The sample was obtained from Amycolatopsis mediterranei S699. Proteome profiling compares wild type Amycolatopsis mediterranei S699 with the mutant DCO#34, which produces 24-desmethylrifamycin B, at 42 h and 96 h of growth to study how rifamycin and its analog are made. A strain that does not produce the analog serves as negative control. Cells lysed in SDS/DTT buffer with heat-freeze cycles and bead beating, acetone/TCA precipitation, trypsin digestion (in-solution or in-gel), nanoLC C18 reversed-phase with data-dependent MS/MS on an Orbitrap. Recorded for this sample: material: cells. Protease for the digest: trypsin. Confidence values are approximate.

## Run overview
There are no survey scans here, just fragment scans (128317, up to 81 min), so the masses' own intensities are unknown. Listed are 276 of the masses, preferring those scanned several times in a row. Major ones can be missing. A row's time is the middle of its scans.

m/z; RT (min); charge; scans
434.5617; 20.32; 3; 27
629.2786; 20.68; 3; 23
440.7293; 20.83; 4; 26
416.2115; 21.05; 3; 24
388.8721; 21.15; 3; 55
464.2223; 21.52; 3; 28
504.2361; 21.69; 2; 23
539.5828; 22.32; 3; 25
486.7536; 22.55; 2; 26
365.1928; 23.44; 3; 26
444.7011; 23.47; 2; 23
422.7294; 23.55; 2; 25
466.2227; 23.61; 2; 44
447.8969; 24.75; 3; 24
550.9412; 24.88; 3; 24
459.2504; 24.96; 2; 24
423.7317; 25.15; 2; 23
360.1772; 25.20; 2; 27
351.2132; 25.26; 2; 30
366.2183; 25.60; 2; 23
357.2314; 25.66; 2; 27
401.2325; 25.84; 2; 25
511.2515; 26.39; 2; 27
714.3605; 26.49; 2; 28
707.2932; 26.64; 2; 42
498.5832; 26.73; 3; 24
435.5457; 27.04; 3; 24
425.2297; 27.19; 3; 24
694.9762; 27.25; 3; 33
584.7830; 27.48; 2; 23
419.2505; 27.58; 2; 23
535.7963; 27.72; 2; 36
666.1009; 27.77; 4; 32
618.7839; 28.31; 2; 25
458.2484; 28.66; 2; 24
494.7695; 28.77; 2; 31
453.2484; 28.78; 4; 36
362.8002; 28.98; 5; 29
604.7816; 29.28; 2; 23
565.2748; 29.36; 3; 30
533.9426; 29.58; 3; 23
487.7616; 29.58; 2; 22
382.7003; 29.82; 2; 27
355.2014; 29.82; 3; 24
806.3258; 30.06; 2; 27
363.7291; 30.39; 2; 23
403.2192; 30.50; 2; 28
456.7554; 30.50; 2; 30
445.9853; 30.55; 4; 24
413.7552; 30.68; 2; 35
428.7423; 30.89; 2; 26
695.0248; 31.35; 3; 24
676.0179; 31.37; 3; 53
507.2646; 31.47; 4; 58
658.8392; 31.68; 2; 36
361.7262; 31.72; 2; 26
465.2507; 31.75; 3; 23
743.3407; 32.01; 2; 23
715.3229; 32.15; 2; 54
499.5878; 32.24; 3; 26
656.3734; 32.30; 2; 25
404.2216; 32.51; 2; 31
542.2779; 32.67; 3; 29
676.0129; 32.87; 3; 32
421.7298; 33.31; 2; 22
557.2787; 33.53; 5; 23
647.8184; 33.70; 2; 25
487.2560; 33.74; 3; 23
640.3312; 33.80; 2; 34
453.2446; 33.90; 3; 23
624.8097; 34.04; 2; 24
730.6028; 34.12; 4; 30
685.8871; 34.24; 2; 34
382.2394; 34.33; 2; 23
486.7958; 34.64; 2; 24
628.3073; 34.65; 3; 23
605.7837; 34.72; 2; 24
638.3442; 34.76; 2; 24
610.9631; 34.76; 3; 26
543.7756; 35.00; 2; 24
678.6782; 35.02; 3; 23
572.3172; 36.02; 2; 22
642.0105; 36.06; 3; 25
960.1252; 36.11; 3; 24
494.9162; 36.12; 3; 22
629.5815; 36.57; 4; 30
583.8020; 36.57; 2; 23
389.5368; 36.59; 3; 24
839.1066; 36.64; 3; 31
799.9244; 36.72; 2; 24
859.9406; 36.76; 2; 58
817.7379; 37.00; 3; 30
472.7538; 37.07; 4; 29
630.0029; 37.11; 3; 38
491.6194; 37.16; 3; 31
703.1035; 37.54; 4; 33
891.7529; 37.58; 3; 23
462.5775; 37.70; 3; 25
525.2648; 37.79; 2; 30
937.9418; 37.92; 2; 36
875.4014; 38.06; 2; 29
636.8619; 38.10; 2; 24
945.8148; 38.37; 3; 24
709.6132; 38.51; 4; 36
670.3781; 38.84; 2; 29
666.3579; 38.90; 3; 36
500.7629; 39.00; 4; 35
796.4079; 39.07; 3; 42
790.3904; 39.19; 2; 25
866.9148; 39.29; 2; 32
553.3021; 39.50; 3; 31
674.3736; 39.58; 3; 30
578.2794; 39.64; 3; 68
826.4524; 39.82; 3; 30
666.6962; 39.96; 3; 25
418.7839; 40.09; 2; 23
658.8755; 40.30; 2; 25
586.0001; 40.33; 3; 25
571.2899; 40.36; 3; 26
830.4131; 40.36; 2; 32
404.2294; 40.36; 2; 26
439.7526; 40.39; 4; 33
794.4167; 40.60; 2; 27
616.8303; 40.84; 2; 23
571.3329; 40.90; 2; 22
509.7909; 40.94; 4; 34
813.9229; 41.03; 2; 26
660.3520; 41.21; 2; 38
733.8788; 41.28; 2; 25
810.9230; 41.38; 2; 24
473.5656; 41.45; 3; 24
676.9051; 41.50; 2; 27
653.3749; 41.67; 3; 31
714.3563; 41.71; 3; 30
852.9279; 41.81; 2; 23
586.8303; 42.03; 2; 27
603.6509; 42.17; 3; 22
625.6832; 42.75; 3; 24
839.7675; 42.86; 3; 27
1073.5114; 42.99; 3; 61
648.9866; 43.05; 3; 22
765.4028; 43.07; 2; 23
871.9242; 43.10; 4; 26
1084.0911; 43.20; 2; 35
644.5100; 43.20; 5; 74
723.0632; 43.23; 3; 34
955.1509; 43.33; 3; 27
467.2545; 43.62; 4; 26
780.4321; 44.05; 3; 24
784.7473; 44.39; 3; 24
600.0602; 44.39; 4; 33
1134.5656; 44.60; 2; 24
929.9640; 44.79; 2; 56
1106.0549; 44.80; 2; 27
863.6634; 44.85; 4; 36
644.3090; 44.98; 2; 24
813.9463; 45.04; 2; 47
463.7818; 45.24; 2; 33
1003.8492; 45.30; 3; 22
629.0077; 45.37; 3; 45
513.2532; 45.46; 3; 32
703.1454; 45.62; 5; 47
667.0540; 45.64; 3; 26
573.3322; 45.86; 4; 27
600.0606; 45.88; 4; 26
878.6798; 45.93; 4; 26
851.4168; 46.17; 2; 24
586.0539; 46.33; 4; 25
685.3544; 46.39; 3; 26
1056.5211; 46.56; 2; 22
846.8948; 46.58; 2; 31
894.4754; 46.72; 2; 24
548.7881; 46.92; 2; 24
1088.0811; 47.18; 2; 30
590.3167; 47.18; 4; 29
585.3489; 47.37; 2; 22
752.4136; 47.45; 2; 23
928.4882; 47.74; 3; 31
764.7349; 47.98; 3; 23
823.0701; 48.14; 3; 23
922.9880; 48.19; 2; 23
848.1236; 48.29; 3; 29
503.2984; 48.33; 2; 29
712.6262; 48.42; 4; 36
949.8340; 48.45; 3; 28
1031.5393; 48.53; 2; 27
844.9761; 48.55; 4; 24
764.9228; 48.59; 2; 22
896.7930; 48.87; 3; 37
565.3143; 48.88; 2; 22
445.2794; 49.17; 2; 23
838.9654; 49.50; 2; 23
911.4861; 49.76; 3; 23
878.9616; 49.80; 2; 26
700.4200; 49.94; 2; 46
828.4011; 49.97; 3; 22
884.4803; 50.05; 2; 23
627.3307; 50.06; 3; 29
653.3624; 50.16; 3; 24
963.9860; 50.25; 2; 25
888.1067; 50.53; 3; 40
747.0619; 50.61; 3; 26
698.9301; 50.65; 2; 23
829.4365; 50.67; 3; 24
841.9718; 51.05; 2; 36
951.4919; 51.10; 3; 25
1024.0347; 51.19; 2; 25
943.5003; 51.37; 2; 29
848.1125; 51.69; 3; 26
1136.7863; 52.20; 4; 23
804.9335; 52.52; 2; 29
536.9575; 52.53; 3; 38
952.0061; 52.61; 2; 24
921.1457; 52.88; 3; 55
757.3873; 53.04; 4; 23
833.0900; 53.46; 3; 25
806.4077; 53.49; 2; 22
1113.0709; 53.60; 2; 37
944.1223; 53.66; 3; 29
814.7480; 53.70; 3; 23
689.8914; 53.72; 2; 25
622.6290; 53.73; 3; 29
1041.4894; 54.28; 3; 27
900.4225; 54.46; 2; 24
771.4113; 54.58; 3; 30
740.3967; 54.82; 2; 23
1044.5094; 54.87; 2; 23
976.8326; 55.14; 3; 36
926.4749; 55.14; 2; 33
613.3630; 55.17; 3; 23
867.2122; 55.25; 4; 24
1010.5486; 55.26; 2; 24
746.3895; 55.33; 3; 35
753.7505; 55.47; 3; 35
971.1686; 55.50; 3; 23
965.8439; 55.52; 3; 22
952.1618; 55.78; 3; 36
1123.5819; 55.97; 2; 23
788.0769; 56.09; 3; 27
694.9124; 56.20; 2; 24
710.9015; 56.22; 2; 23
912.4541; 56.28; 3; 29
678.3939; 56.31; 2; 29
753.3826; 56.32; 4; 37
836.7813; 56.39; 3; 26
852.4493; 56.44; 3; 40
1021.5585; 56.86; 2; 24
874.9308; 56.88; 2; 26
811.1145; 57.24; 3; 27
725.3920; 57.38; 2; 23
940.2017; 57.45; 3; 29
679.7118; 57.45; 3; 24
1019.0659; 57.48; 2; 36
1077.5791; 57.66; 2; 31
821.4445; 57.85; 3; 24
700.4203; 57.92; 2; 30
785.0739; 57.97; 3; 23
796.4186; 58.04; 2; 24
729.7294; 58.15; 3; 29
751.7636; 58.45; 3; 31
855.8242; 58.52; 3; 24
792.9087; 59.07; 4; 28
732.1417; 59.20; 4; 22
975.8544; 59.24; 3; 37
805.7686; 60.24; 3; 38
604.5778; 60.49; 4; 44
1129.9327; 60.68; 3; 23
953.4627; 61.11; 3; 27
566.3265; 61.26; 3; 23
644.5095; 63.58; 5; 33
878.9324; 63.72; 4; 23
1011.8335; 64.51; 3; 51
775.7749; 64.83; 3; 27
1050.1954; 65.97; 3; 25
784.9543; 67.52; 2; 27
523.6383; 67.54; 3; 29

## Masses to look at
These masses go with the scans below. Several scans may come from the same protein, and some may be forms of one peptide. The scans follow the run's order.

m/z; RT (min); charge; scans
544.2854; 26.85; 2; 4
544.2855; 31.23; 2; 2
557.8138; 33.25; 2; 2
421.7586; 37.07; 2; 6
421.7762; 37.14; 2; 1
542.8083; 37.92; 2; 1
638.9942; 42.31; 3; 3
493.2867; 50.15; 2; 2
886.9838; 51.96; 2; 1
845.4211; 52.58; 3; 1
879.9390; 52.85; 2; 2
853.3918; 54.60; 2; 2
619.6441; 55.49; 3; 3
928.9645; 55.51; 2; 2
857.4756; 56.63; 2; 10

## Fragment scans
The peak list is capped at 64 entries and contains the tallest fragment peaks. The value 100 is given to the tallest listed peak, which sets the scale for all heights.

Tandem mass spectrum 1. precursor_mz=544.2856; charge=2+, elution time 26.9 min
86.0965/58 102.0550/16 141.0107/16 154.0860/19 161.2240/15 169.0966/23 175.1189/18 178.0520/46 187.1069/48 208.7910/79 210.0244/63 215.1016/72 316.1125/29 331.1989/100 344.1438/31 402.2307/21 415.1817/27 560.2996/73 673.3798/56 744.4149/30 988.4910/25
Peak assignments:
ion	m/z
y(3)	331.20
y(4)	402.23
y(6)	560.30
y(7)	673.38
y(8)	744.41
y(10)	988.49
b(2)	215.10
b(3)	344.14
b(4)	415.18
a(2)	187.11
internal AP	169.10
internal DEA	316.11
Imm-L/I	86.10
Imm-E	102.06
Possible identities:
  VDEALGTAPSK [confident]

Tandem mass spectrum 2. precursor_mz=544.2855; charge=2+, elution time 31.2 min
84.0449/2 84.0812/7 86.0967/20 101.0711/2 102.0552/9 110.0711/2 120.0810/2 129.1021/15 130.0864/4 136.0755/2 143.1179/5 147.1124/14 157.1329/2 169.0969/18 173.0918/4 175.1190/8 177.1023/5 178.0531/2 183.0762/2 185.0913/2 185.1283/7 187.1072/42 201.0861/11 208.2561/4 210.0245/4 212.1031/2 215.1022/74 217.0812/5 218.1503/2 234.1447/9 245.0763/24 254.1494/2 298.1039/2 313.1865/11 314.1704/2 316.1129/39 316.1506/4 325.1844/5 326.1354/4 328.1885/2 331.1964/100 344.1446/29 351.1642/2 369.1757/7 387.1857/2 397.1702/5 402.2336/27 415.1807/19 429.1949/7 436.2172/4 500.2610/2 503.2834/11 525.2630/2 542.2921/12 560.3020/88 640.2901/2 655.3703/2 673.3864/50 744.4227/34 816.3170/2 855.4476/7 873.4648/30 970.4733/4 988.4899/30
Same precursor as scan 1, but 4 min later. Shared peaks include scan 1's b(3), b(4), y(3), y(4), y(6), y(7), y(8) and y(10).
Peak assignments:
ion	m/z
y(1)	147.11
y(2)	234.14
y(3)	331.20
y(4)	402.23
y(5)	503.28
y(6)	560.30
y(7)	673.39
y(8)	744.42
y(9)	873.46
y(10)	988.49
b(2)	215.10
b(3)	344.14
b(4)	415.18
y(1)-H2O	129.10
y(1)-NH3	130.09
y(3)-H2O	313.19
y(3)-NH3	314.17
y(6)-H2O	542.29
y(7)-H2O	655.37
y(7)-H2O^2	328.19
y(9)-H2O	855.45
y(10)-H2O	970.47
b(3)-H2O	326.14
b(4)-H2O	397.17
a(2)	187.11
a(3)	316.15
a(4)	387.19
internal AL-CO	157.13
internal AP	169.10
internal TA	173.09
internal EA-H2O	183.08
internal PS	185.09
internal AL	185.13
internal EA	201.09
internal DE-CO	217.08
internal DE	245.08
internal DEA-H2O	298.10
internal DEA	316.11
internal DEAL	429.19
Imm-E-H2O	84.04
Imm-K-NH3	84.08
Imm-L/I	86.10
Imm-E	102.06
Possible identities:
  VDEALGTAPSK [confident]

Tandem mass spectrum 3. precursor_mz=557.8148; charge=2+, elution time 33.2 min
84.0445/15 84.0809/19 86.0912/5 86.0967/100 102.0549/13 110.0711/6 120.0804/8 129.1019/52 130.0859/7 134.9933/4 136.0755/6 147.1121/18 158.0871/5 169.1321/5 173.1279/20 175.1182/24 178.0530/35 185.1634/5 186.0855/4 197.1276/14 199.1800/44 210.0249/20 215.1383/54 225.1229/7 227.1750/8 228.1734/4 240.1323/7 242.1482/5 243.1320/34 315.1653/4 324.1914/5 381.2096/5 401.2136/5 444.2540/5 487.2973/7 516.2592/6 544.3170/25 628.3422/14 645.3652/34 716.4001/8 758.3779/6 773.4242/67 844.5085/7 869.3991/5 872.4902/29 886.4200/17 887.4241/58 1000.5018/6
Peak assignments:
ion	m/z
y(1)	175.12
y(4)	487.30
y(5)	544.32
y(6)	645.37
y(7)	716.40
y(8)	773.42
y(9)	872.49
b(2)	243.13
b(2)-H2O	225.12
b(3)-H2O	324.19
b(4)-H2O	381.21
a(1)	102.05
a(2)	215.14
internal QL	242.15
Imm-E-H2O	84.04
Imm-L/I	86.10
Possible identities:
  ELVGATGAQLR [confident]

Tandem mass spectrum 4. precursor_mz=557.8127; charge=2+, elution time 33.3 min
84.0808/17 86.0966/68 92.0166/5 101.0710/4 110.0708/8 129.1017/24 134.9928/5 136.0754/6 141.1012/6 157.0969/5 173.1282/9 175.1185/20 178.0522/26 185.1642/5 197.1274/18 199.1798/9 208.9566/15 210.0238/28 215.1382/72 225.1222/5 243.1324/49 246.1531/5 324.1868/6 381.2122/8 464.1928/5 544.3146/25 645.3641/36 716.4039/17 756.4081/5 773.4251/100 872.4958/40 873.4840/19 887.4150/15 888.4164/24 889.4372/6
The same precursor as scan 3 and at about the same time. The peaks in common include scan 3's b(2), y(1), y(5), y(6), y(7), y(8) and y(9).
Peak assignments:
ion	m/z
y(1)	175.12
y(5)	544.31
y(6)	645.36
y(7)	716.40
y(8)	773.43
y(9)	872.50
b(2)	243.13
y(8)-NH3	756.41
b(2)-H2O	225.12
b(3)-H2O	324.19
b(4)-H2O	381.21
a(2)	215.14
internal VG-CO	129.10
internal VG	157.10
Imm-L/I	86.10
Imm-Q	101.07
Possible identities:
  ELVGATGAQLR [confident]

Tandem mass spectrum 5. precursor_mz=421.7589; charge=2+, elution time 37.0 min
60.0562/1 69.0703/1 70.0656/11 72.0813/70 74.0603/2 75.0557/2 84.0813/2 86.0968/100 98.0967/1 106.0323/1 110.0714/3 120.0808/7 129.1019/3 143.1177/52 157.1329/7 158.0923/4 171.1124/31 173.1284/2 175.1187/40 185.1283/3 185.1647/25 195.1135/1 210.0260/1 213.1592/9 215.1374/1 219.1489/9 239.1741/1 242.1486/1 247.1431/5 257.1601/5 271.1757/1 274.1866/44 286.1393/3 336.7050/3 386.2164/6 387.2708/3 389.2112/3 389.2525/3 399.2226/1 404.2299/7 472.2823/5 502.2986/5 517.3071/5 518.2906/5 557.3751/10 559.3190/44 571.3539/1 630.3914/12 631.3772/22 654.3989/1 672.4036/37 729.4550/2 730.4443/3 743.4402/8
Peak assignments:
ion	m/z
y(1)	175.12
y(2)	274.19
y(3)	389.21
y(4)	502.30
y(5)	559.32
y(6)	672.40
y(6)^2	336.71
y(7)	743.44
b(2)	171.11
y(1)-NH3	158.09
y(2)-NH3	257.16
y(6)-H2O	654.40
a(2)	143.12
internal AI-CO	157.13
internal AI	185.13
internal AIG	242.15
internal GLD	286.14
internal IGLD	399.22
Imm-V	72.08
Imm-L/I	86.10
Possible identities:
  VAIGLDVR [confident]

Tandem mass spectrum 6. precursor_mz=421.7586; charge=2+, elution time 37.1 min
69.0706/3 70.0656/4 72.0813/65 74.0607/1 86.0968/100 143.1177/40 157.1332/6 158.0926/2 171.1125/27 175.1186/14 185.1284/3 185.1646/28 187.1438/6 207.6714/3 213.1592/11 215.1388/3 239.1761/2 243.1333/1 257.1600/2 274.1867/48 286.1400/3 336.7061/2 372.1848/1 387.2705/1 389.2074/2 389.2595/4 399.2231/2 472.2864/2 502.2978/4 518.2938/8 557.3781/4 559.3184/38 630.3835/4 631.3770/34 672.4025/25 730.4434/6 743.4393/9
Same precursor as scan 5 and at about the same time. Recurring here: that scan's b(2), y(1), y(2), y(4), y(5), y(6), y(6)^2 and y(7).
Peak assignments:
ion	m/z
y(1)	175.12
y(2)	274.19
y(4)	502.30
y(5)	559.32
y(6)	672.40
y(6)^2	336.71
y(7)	743.44
b(2)	171.11
y(1)-NH3	158.09
y(2)-NH3	257.16
y(3)-NH3	372.18
a(2)	143.12
internal AI-CO	157.13
internal AI	185.13
internal GLD	286.14
internal IGLD	399.22
Imm-V	72.08
Imm-L/I	86.10
Possible identities:
  VAIGLDVR [confident]

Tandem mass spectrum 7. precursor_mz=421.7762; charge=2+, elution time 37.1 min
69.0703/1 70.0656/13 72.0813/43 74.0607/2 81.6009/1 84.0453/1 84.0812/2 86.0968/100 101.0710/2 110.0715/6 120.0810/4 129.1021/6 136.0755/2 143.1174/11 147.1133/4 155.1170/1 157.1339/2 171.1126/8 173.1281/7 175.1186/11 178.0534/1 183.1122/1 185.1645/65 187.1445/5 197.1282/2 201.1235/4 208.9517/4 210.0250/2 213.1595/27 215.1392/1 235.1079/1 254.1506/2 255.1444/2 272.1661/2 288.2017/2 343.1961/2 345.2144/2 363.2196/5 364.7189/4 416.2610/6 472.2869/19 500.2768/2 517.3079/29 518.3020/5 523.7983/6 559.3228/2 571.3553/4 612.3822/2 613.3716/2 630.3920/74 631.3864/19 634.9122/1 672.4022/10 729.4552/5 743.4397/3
Peak assignments:
ion	m/z
y(1)	175.12
y(2)	288.20
y(3)	416.26
y(4)	517.31
y(5)	630.39
y(6)	729.46
b(2)	213.16
y(4)-NH3	500.28
y(5)-H2O	612.38
y(5)-NH3	613.37
a(2)	185.16
internal IT-CO	187.14
internal IT-H2O	197.13
internal IT	215.14
internal ITQ	343.20
Imm-V	72.08
Imm-T	74.06
Imm-Q-NH3	84.05
Imm-L/I	86.10
Imm-Q	101.07
Possible identities:
  LVITQLR [confident]

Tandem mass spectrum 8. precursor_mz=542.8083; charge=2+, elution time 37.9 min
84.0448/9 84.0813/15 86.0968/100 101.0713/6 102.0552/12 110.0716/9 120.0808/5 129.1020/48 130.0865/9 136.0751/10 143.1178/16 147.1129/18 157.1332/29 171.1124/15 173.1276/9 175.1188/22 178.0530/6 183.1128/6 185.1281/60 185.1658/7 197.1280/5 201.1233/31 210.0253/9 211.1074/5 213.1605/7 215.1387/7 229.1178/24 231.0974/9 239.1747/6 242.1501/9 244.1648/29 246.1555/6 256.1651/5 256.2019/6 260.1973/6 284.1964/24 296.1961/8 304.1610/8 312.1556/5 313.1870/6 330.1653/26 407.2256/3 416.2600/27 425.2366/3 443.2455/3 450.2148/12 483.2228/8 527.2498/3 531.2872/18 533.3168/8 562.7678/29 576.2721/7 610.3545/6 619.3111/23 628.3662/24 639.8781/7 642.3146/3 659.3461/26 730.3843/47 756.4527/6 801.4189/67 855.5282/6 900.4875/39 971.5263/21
Peak assignments:
ion	m/z
y(1)	175.12
y(2)	246.16
y(4)	416.26
y(5)	531.29
y(6)	659.35
y(7)	730.38
y(8)	801.42
y(9)	900.49
y(10)	971.53
b(2)	185.13
b(3)	284.20
y(6)-NH3	642.31
a(2)	157.13
a(3)	256.20
internal AV-CO	143.12
internal AV	171.11
internal AVA	242.15
internal AVAA	313.19
Imm-Q-NH3	84.04
Imm-L/I	86.10
Imm-Q	101.07
Possible identities:
  IAVAAQDGLAR [confident]

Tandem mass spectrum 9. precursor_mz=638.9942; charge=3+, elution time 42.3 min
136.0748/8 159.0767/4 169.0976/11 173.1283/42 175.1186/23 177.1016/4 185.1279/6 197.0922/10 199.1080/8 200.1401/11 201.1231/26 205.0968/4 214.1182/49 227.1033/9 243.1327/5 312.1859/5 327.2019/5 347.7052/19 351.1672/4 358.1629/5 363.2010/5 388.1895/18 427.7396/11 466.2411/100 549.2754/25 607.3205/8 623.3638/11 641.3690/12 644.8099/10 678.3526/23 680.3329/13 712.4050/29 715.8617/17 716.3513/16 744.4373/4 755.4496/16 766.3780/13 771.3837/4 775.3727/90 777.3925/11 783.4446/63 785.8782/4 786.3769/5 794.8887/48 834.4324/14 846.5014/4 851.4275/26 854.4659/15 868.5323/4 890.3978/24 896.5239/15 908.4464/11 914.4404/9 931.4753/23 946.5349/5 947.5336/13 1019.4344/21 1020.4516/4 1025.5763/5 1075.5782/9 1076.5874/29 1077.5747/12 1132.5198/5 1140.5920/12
Peak assignments:
ion	m/z
y(1)	175.12
y(3)	363.20
y(4)	549.28
y(6)	775.37
y(6)^2	388.19
y(7)	890.40
y(8)	1019.43
y(9)	1132.52
b(6)	641.37
b(7)	712.41
b(8)	783.44
b(9)	896.52
b(10)	1025.58
b(11)	1140.59
b(3)-NH3^2	177.10
b(6)-H2O	623.36
b(6)-H2O^2	312.19
b(7)-H2O^2	347.71
a(8)	755.45
a(9)	868.53
internal VNL	327.20
Possible identities:
  RVNLGTAALEDPEWTSR [confident]

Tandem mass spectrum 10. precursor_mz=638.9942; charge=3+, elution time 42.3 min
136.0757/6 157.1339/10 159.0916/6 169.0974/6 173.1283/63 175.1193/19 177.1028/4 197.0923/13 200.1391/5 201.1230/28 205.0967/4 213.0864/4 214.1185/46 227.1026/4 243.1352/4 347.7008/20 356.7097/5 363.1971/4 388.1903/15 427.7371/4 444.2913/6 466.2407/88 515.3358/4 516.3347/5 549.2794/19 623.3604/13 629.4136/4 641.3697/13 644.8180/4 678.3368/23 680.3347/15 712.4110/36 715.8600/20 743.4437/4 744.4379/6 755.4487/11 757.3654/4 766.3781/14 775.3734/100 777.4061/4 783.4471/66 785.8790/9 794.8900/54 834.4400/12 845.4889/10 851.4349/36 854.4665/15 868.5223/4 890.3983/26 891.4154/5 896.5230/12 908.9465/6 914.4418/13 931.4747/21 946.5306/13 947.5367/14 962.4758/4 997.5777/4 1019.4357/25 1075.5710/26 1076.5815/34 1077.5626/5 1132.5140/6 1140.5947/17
Same precursor as scan 9 and at about the same time. Shared peaks include scan 9's y(1), y(3), y(4), y(6), y(6)^2, y(7), y(8) and y(9).
Peak assignments:
ion	m/z
y(1)	175.12
y(3)	363.20
y(4)	549.28
y(6)	775.37
y(6)^2	388.19
y(7)	890.40
y(8)	1019.44
y(9)	1132.51
b(6)	641.37
b(7)	712.41
b(7)^2	356.71
b(8)	783.45
b(9)	896.52
b(11)	1140.59
y(6)-H2O	757.37
b(3)-NH3^2	177.10
b(6)-H2O	623.36
b(7)-H2O^2	347.70
a(8)	755.45
Imm-W	159.09
Possible identities:
  RVNLGTAALEDPEWTSR [confident]

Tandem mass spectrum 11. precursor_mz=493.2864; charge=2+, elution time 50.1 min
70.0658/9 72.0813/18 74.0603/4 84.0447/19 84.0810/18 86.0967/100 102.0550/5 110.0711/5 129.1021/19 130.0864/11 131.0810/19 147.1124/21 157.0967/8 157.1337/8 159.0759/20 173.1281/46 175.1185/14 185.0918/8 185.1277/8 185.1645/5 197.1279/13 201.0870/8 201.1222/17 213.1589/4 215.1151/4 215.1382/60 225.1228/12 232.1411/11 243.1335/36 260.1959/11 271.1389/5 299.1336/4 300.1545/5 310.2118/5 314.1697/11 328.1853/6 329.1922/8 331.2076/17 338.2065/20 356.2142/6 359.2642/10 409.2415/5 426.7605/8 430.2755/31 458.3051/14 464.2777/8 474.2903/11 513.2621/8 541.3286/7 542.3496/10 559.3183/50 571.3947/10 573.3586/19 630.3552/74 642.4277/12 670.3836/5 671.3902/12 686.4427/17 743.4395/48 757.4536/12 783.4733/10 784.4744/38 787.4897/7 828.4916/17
Peak assignments:
ion	m/z
y(1)	175.12
y(2)	232.14
y(3)	331.21
y(4)	430.28
y(5)	559.32
y(6)	630.36
y(7)	743.44
b(2)	243.13
b(3)	356.21
y(2)-NH3	215.12
b(2)-H2O	225.12
b(3)-H2O	338.21
b(4)-H2O	409.24
a(1)	102.06
a(2)	215.14
internal VG-CO	129.10
internal VG	157.10
internal LA-CO	157.13
internal LA	185.13
internal AE	201.09
internal AEV	300.15
internal LAE	314.17
internal EVV	328.19
Imm-V	72.08
Imm-E-H2O	84.04
Imm-L/I	86.10
Possible identities:
  ELLAEVVGR [confident]
Probably co-isolated: SAADALAVLR (2+), giving b(2) 159.08, y(4) 458.31, y(5) 571.39, y(6) 642.43, y(7) 757.45, y(8) 828.49

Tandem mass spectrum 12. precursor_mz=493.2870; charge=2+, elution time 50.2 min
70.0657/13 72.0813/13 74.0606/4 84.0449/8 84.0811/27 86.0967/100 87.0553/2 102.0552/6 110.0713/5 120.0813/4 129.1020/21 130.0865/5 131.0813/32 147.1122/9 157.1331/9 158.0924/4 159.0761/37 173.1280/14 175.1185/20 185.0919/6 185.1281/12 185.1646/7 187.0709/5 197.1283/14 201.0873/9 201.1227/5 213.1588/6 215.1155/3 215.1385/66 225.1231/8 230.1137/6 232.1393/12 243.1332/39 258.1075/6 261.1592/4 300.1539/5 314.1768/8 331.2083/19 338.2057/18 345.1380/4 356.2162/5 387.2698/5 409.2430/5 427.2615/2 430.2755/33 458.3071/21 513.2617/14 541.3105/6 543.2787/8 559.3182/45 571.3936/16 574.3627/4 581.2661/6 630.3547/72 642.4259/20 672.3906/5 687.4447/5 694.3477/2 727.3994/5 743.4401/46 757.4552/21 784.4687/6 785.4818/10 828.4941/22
Same precursor as scan 11 and at about the same time. The peaks in common include scan 11's b(3), y(1), y(2), y(3), y(4), y(5), y(6) and y(7).
Peak assignments:
ion	m/z
y(1)	175.12
y(2)	232.14
y(3)	331.21
y(4)	430.28
y(5)	559.32
y(6)	630.35
y(7)	743.44
b(2)	243.13
b(3)	356.22
y(1)-NH3	158.09
y(2)-NH3	215.12
y(5)-H2O	541.31
b(2)-H2O	225.12
b(3)-H2O	338.21
b(4)-H2O	409.24
a(1)	102.06
a(2)	215.14
internal LA-CO	157.13
internal LA	185.13
internal AE	201.09
internal AEV	300.15
Imm-V	72.08
Imm-E-H2O	84.04
Imm-L/I	86.10
Possible identities:
  ELLAEVVGR [confident]
Probably co-isolated: SAADALAVLR (2+), giving b(2) 159.08, b(3) 230.11, b(4) 345.14, y(3) 387.27, y(4) 458.31, y(5) 571.39, y(6) 642.43, y(7) 757.46, y(8) 828.49

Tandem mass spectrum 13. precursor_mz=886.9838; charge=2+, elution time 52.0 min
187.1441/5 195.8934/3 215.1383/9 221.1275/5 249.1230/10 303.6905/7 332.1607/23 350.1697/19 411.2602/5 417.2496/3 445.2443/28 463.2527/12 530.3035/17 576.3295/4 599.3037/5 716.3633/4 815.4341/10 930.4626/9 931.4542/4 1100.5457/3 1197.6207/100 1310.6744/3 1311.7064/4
Peak assignments:
ion	m/z
y(5)	530.30
y(7)	716.36
y(8)	815.43
y(9)	930.46
y(12)	1197.62
y(12)^2	599.30
b(2)	249.12
b(3)	350.17
b(4)	463.25
b(5)	576.33
b(3)-H2O	332.16
b(4)-H2O	445.24
a(2)	221.13
internal TL-CO	187.14
internal TL	215.14
Possible identities:
  TFTLLPAVDVADGQAVR [confident]

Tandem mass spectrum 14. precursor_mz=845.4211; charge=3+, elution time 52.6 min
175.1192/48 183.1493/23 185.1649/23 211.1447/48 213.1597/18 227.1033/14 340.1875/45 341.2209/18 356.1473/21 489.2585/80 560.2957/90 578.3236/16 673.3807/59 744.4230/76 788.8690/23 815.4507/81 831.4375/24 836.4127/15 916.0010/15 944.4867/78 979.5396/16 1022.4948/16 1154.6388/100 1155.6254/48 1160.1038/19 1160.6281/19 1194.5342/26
Peak assignments:
ion	m/z
y(1)	175.12
y(3)	489.26
y(4)	560.30
y(5)	673.38
y(6)	744.42
y(7)	815.45
y(8)	944.49
y(10)	1154.64
b(2)	213.16
b(3)	341.22
a(2)	185.16
internal PL-CO	183.15
internal PL	211.14
internal PLE	340.19
Possible identities:
  LVQGEAGTETSYGSPLEAALAWQR [probable]

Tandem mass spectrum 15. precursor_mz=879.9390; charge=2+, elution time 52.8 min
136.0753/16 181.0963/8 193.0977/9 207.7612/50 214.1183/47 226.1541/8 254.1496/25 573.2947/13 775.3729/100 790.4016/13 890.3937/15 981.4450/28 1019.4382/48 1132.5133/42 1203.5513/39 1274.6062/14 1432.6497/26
Relative to scan 9, this peptide measures about 156.10 Da lighter. Recurring here: scan 9's y(6), y(7), y(8) and y(9).
Peak assignments:
ion	m/z
y(6)	775.37
y(7)	890.39
y(8)	1019.44
y(9)	1132.51
y(10)	1203.55
y(11)	1274.61
y(13)	1432.65
b(2)	214.12
Possible identities:
  VNLGTAALEDPEWTSR [confident]

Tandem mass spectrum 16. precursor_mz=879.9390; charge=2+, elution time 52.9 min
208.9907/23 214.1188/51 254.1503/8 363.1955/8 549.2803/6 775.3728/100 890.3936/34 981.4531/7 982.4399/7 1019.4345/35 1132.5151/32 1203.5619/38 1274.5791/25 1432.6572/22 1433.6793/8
The same precursor as scan 15 and at about the same time. Recurring here: that scan's b(2), y(6), y(7), y(8), y(9), y(10), y(11) and y(13).
Peak assignments:
ion	m/z
y(3)	363.20
y(4)	549.28
y(6)	775.37
y(7)	890.39
y(8)	1019.43
y(9)	1132.52
y(10)	1203.56
y(11)	1274.58
y(13)	1432.66
b(2)	214.12
Possible identities:
  VNLGTAALEDPEWTSR [confident]

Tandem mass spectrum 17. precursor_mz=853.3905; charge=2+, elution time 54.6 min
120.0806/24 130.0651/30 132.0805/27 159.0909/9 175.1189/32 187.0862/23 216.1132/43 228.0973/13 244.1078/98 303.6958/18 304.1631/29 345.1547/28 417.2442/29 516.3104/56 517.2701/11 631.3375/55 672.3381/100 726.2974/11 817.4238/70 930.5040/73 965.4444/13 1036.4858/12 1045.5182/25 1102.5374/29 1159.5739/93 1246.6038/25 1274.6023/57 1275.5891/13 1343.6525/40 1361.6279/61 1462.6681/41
Peak assignments:
ion	m/z
y(1)	175.12
y(2)	304.16
y(3)	417.24
y(4)	516.31
y(5)	631.34
y(6)	817.42
y(7)	930.50
y(8)	1045.52
y(9)	1102.54
y(10)	1159.57
y(11)	1274.60
y(12)	1361.63
y(13)	1462.67
b(2)	244.11
b(3)	345.15
a(2)	216.11
Imm-W	159.09
Possible identities:
  GWTSDGGDLWDVLER [probable]

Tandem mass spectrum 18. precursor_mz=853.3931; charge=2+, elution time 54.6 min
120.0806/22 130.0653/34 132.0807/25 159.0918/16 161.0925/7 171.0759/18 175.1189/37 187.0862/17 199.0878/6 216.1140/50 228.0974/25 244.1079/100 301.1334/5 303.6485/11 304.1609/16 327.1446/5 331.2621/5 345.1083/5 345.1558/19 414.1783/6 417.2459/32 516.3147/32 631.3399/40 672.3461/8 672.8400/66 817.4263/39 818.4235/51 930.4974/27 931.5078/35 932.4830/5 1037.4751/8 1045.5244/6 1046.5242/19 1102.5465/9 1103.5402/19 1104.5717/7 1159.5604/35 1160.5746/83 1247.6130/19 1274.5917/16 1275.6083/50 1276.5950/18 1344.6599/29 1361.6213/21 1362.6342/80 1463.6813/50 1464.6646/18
The same precursor as scan 17 and at about the same time. The peaks in common include scan 17's y(5), y(6), y(7), y(8), y(9), y(10), y(11) and y(12).
Peak assignments:
ion	m/z
y(1)	175.12
y(2)	304.16
y(3)	417.25
y(4)	516.31
y(5)	631.34
y(6)	817.43
y(7)	930.50
y(8)	1045.52
y(9)	1102.55
y(10)	1159.56
y(11)	1274.59
y(12)	1361.62
b(2)	244.11
b(3)	345.16
b(3)-H2O	327.14
b(4)-H2O	414.18
a(2)	216.11
Imm-W	159.09
Possible identities:
  GWTSDGGDLWDVLER [confident]

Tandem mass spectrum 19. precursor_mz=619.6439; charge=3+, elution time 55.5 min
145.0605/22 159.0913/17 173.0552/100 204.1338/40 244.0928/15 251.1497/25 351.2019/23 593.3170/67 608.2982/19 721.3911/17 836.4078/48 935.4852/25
Peak assignments:
ion	m/z
y(2)	204.13
y(3)	351.20
y(6)	608.30
y(7)	721.39
y(8)	836.41
y(9)	935.49
y(11)^2	593.32
b(2)	173.06
b(3)	244.09
a(2)	145.06
internal IH	251.15
Imm-W	159.09
Possible identities:
  DGAEWIHLVDLDAAFGK [confident]

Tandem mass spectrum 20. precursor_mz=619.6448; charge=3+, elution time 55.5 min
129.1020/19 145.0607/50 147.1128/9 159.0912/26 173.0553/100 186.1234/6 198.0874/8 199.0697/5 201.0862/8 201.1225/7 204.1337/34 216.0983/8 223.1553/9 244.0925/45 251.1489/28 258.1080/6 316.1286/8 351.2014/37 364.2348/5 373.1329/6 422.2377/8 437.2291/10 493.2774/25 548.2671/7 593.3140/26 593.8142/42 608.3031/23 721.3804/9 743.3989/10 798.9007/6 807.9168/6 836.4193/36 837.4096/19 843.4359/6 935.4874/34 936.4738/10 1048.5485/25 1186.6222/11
Same precursor as scan 19 and at about the same time. Recurring here: that scan's b(3), y(2), y(3), y(6), y(7), y(8), y(9) and y(11)^2.
Peak assignments:
ion	m/z
y(1)	147.11
y(2)	204.13
y(3)	351.20
y(4)	422.24
y(5)	493.28
y(6)	608.30
y(7)	721.38
y(8)	836.42
y(9)	935.49
y(11)^2	593.31
b(2)	173.06
b(3)	244.09
b(4)	373.13
y(1)-H2O	129.10
y(2)-H2O	186.12
y(14)-NH3^2	798.90
a(2)	145.06
a(3)	216.10
internal AE	201.09
internal IH-CO	223.16
internal IH	251.15
internal GAE	258.11
internal EW	316.13
internal IHL	364.23
internal WIH	437.23
Imm-W	159.09
Possible identities:
  DGAEWIHLVDLDAAFGK [confident]

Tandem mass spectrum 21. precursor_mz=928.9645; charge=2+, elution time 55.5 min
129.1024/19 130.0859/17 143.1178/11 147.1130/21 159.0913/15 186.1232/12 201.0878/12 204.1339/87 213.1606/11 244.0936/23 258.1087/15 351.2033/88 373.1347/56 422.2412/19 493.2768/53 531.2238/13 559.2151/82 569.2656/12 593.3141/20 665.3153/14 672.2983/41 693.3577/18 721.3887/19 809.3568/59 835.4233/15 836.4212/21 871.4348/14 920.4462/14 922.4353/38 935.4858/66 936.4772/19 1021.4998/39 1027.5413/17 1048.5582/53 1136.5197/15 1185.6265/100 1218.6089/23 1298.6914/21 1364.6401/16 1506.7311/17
The same neutral mass as scan 20, at another charge and at about the same time. The peaks in common include scan 20's y(2), y(3), y(4), y(5), y(7), y(8), y(9) and y(11)^2.
Peak assignments:
ion	m/z
y(1)	147.11
y(2)	204.13
y(3)	351.20
y(4)	422.24
y(5)	493.28
y(7)	721.39
y(8)	836.42
y(9)	935.49
y(10)	1048.56
y(11)	1185.63
y(11)^2	593.31
y(12)	1298.69
y(16)^2	871.43
b(3)	244.09
b(4)	373.13
b(5)	559.22
b(6)	672.30
b(7)	809.36
b(8)	922.44
b(9)	1021.50
b(10)	1136.52
b(12)	1364.64
b(14)	1506.73
y(1)-H2O	129.10
y(1)-NH3	130.09
y(2)-H2O	186.12
prec-NH3^2	920.45
internal AE	201.09
internal LV	213.16
internal GAE	258.11
Imm-W	159.09
Possible identities:
  DGAEWIHLVDLDAAFGK [confident]

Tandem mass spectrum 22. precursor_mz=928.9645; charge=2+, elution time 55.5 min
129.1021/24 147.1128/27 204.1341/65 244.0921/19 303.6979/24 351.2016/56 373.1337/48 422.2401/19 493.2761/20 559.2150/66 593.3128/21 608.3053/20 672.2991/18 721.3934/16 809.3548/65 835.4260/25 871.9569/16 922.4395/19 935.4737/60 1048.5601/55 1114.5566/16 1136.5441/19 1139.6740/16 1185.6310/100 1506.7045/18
The same precursor as scan 21 and at about the same time. Recurring here: that scan's y(3), y(4), y(5), y(7), y(9), y(10), y(11) and y(11)^2.
Peak assignments:
ion	m/z
y(1)	147.11
y(2)	204.13
y(3)	351.20
y(4)	422.24
y(5)	493.28
y(6)	608.31
y(7)	721.39
y(9)	935.47
y(10)	1048.56
y(11)	1185.63
y(11)^2	593.31
b(3)	244.09
b(4)	373.13
b(5)	559.22
b(6)	672.30
b(7)	809.35
b(8)	922.44
b(10)	1136.54
b(14)	1506.70
y(1)-H2O	129.10
Possible identities:
  DGAEWIHLVDLDAAFGK [confident]

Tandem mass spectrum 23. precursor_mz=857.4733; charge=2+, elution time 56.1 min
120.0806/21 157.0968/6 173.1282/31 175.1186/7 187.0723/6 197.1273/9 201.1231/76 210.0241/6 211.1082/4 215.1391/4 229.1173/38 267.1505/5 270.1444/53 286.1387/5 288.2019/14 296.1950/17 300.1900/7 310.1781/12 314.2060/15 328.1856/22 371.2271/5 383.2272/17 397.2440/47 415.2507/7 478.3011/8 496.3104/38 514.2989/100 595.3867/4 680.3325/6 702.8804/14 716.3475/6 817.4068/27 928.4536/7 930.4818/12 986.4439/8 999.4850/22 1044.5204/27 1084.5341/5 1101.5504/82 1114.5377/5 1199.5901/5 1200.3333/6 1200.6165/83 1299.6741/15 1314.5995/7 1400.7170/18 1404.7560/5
Peak assignments: none
Possible identities: no reliable match

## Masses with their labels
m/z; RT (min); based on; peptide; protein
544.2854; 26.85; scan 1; VDEALGTAPSK; Iron-sulfur-binding reductase (A0A9R0UE67)
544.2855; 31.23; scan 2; VDEALGTAPSK; Iron-sulfur-binding reductase (A0A9R0UE67)
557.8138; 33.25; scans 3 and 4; ELVGATGAQLR; Iron-sulfur-binding reductase (A0A9R0UE67)
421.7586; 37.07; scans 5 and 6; VAIGLDVR; hisA
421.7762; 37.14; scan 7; LVITQLR; Iron-sulfur-binding reductase (A0A9R0UE67)
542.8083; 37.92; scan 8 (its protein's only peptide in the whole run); IAVAAQDGLAR; L-aminopeptidase/D-esterase DmpA (A0A9R0UD16) (rests on one peptide)
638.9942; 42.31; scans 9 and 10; RVNLGTAALEDPEWTSR; hisA
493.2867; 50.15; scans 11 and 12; ELLAEVVGR; hisA
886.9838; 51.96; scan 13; TFTLLPAVDVADGQAVR; hisA
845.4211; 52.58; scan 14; LVQGEAGTETSYGSPLEAALAWQR; hisA
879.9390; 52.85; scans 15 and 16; VNLGTAALEDPEWTSR; hisA
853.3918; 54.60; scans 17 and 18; GWTSDGGDLWDVLER; hisA
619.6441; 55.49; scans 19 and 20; DGAEWIHLVDLDAAFGK; hisA
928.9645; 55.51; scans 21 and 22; DGAEWIHLVDLDAAFGK; hisA
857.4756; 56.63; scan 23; unknown; -

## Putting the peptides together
- Scans 1, 2, 3, 4 and 7: 3 peptides of Iron-sulfur-binding reductase (RAM_47045, A0A9R0UE67). These scans cover residues 322-328, 622-632 and 666-676 of its 737 residues.
- Scans 5, 6, 9, 10, 11, 12, 13, 14, 15, 16, 17, 18, 19, 20, 21 and 22: 8 peptides of 1-(5-phosphoribosyl)-5-[(5-phosphoribosylamino)methylideneamino] imidazole-4-carboxamide isomerase (hisA, A0A9R0NUA8). These scans cover residues 2-59, 64-72, 99-115, 124-131 and 143-157 of its 245 residues.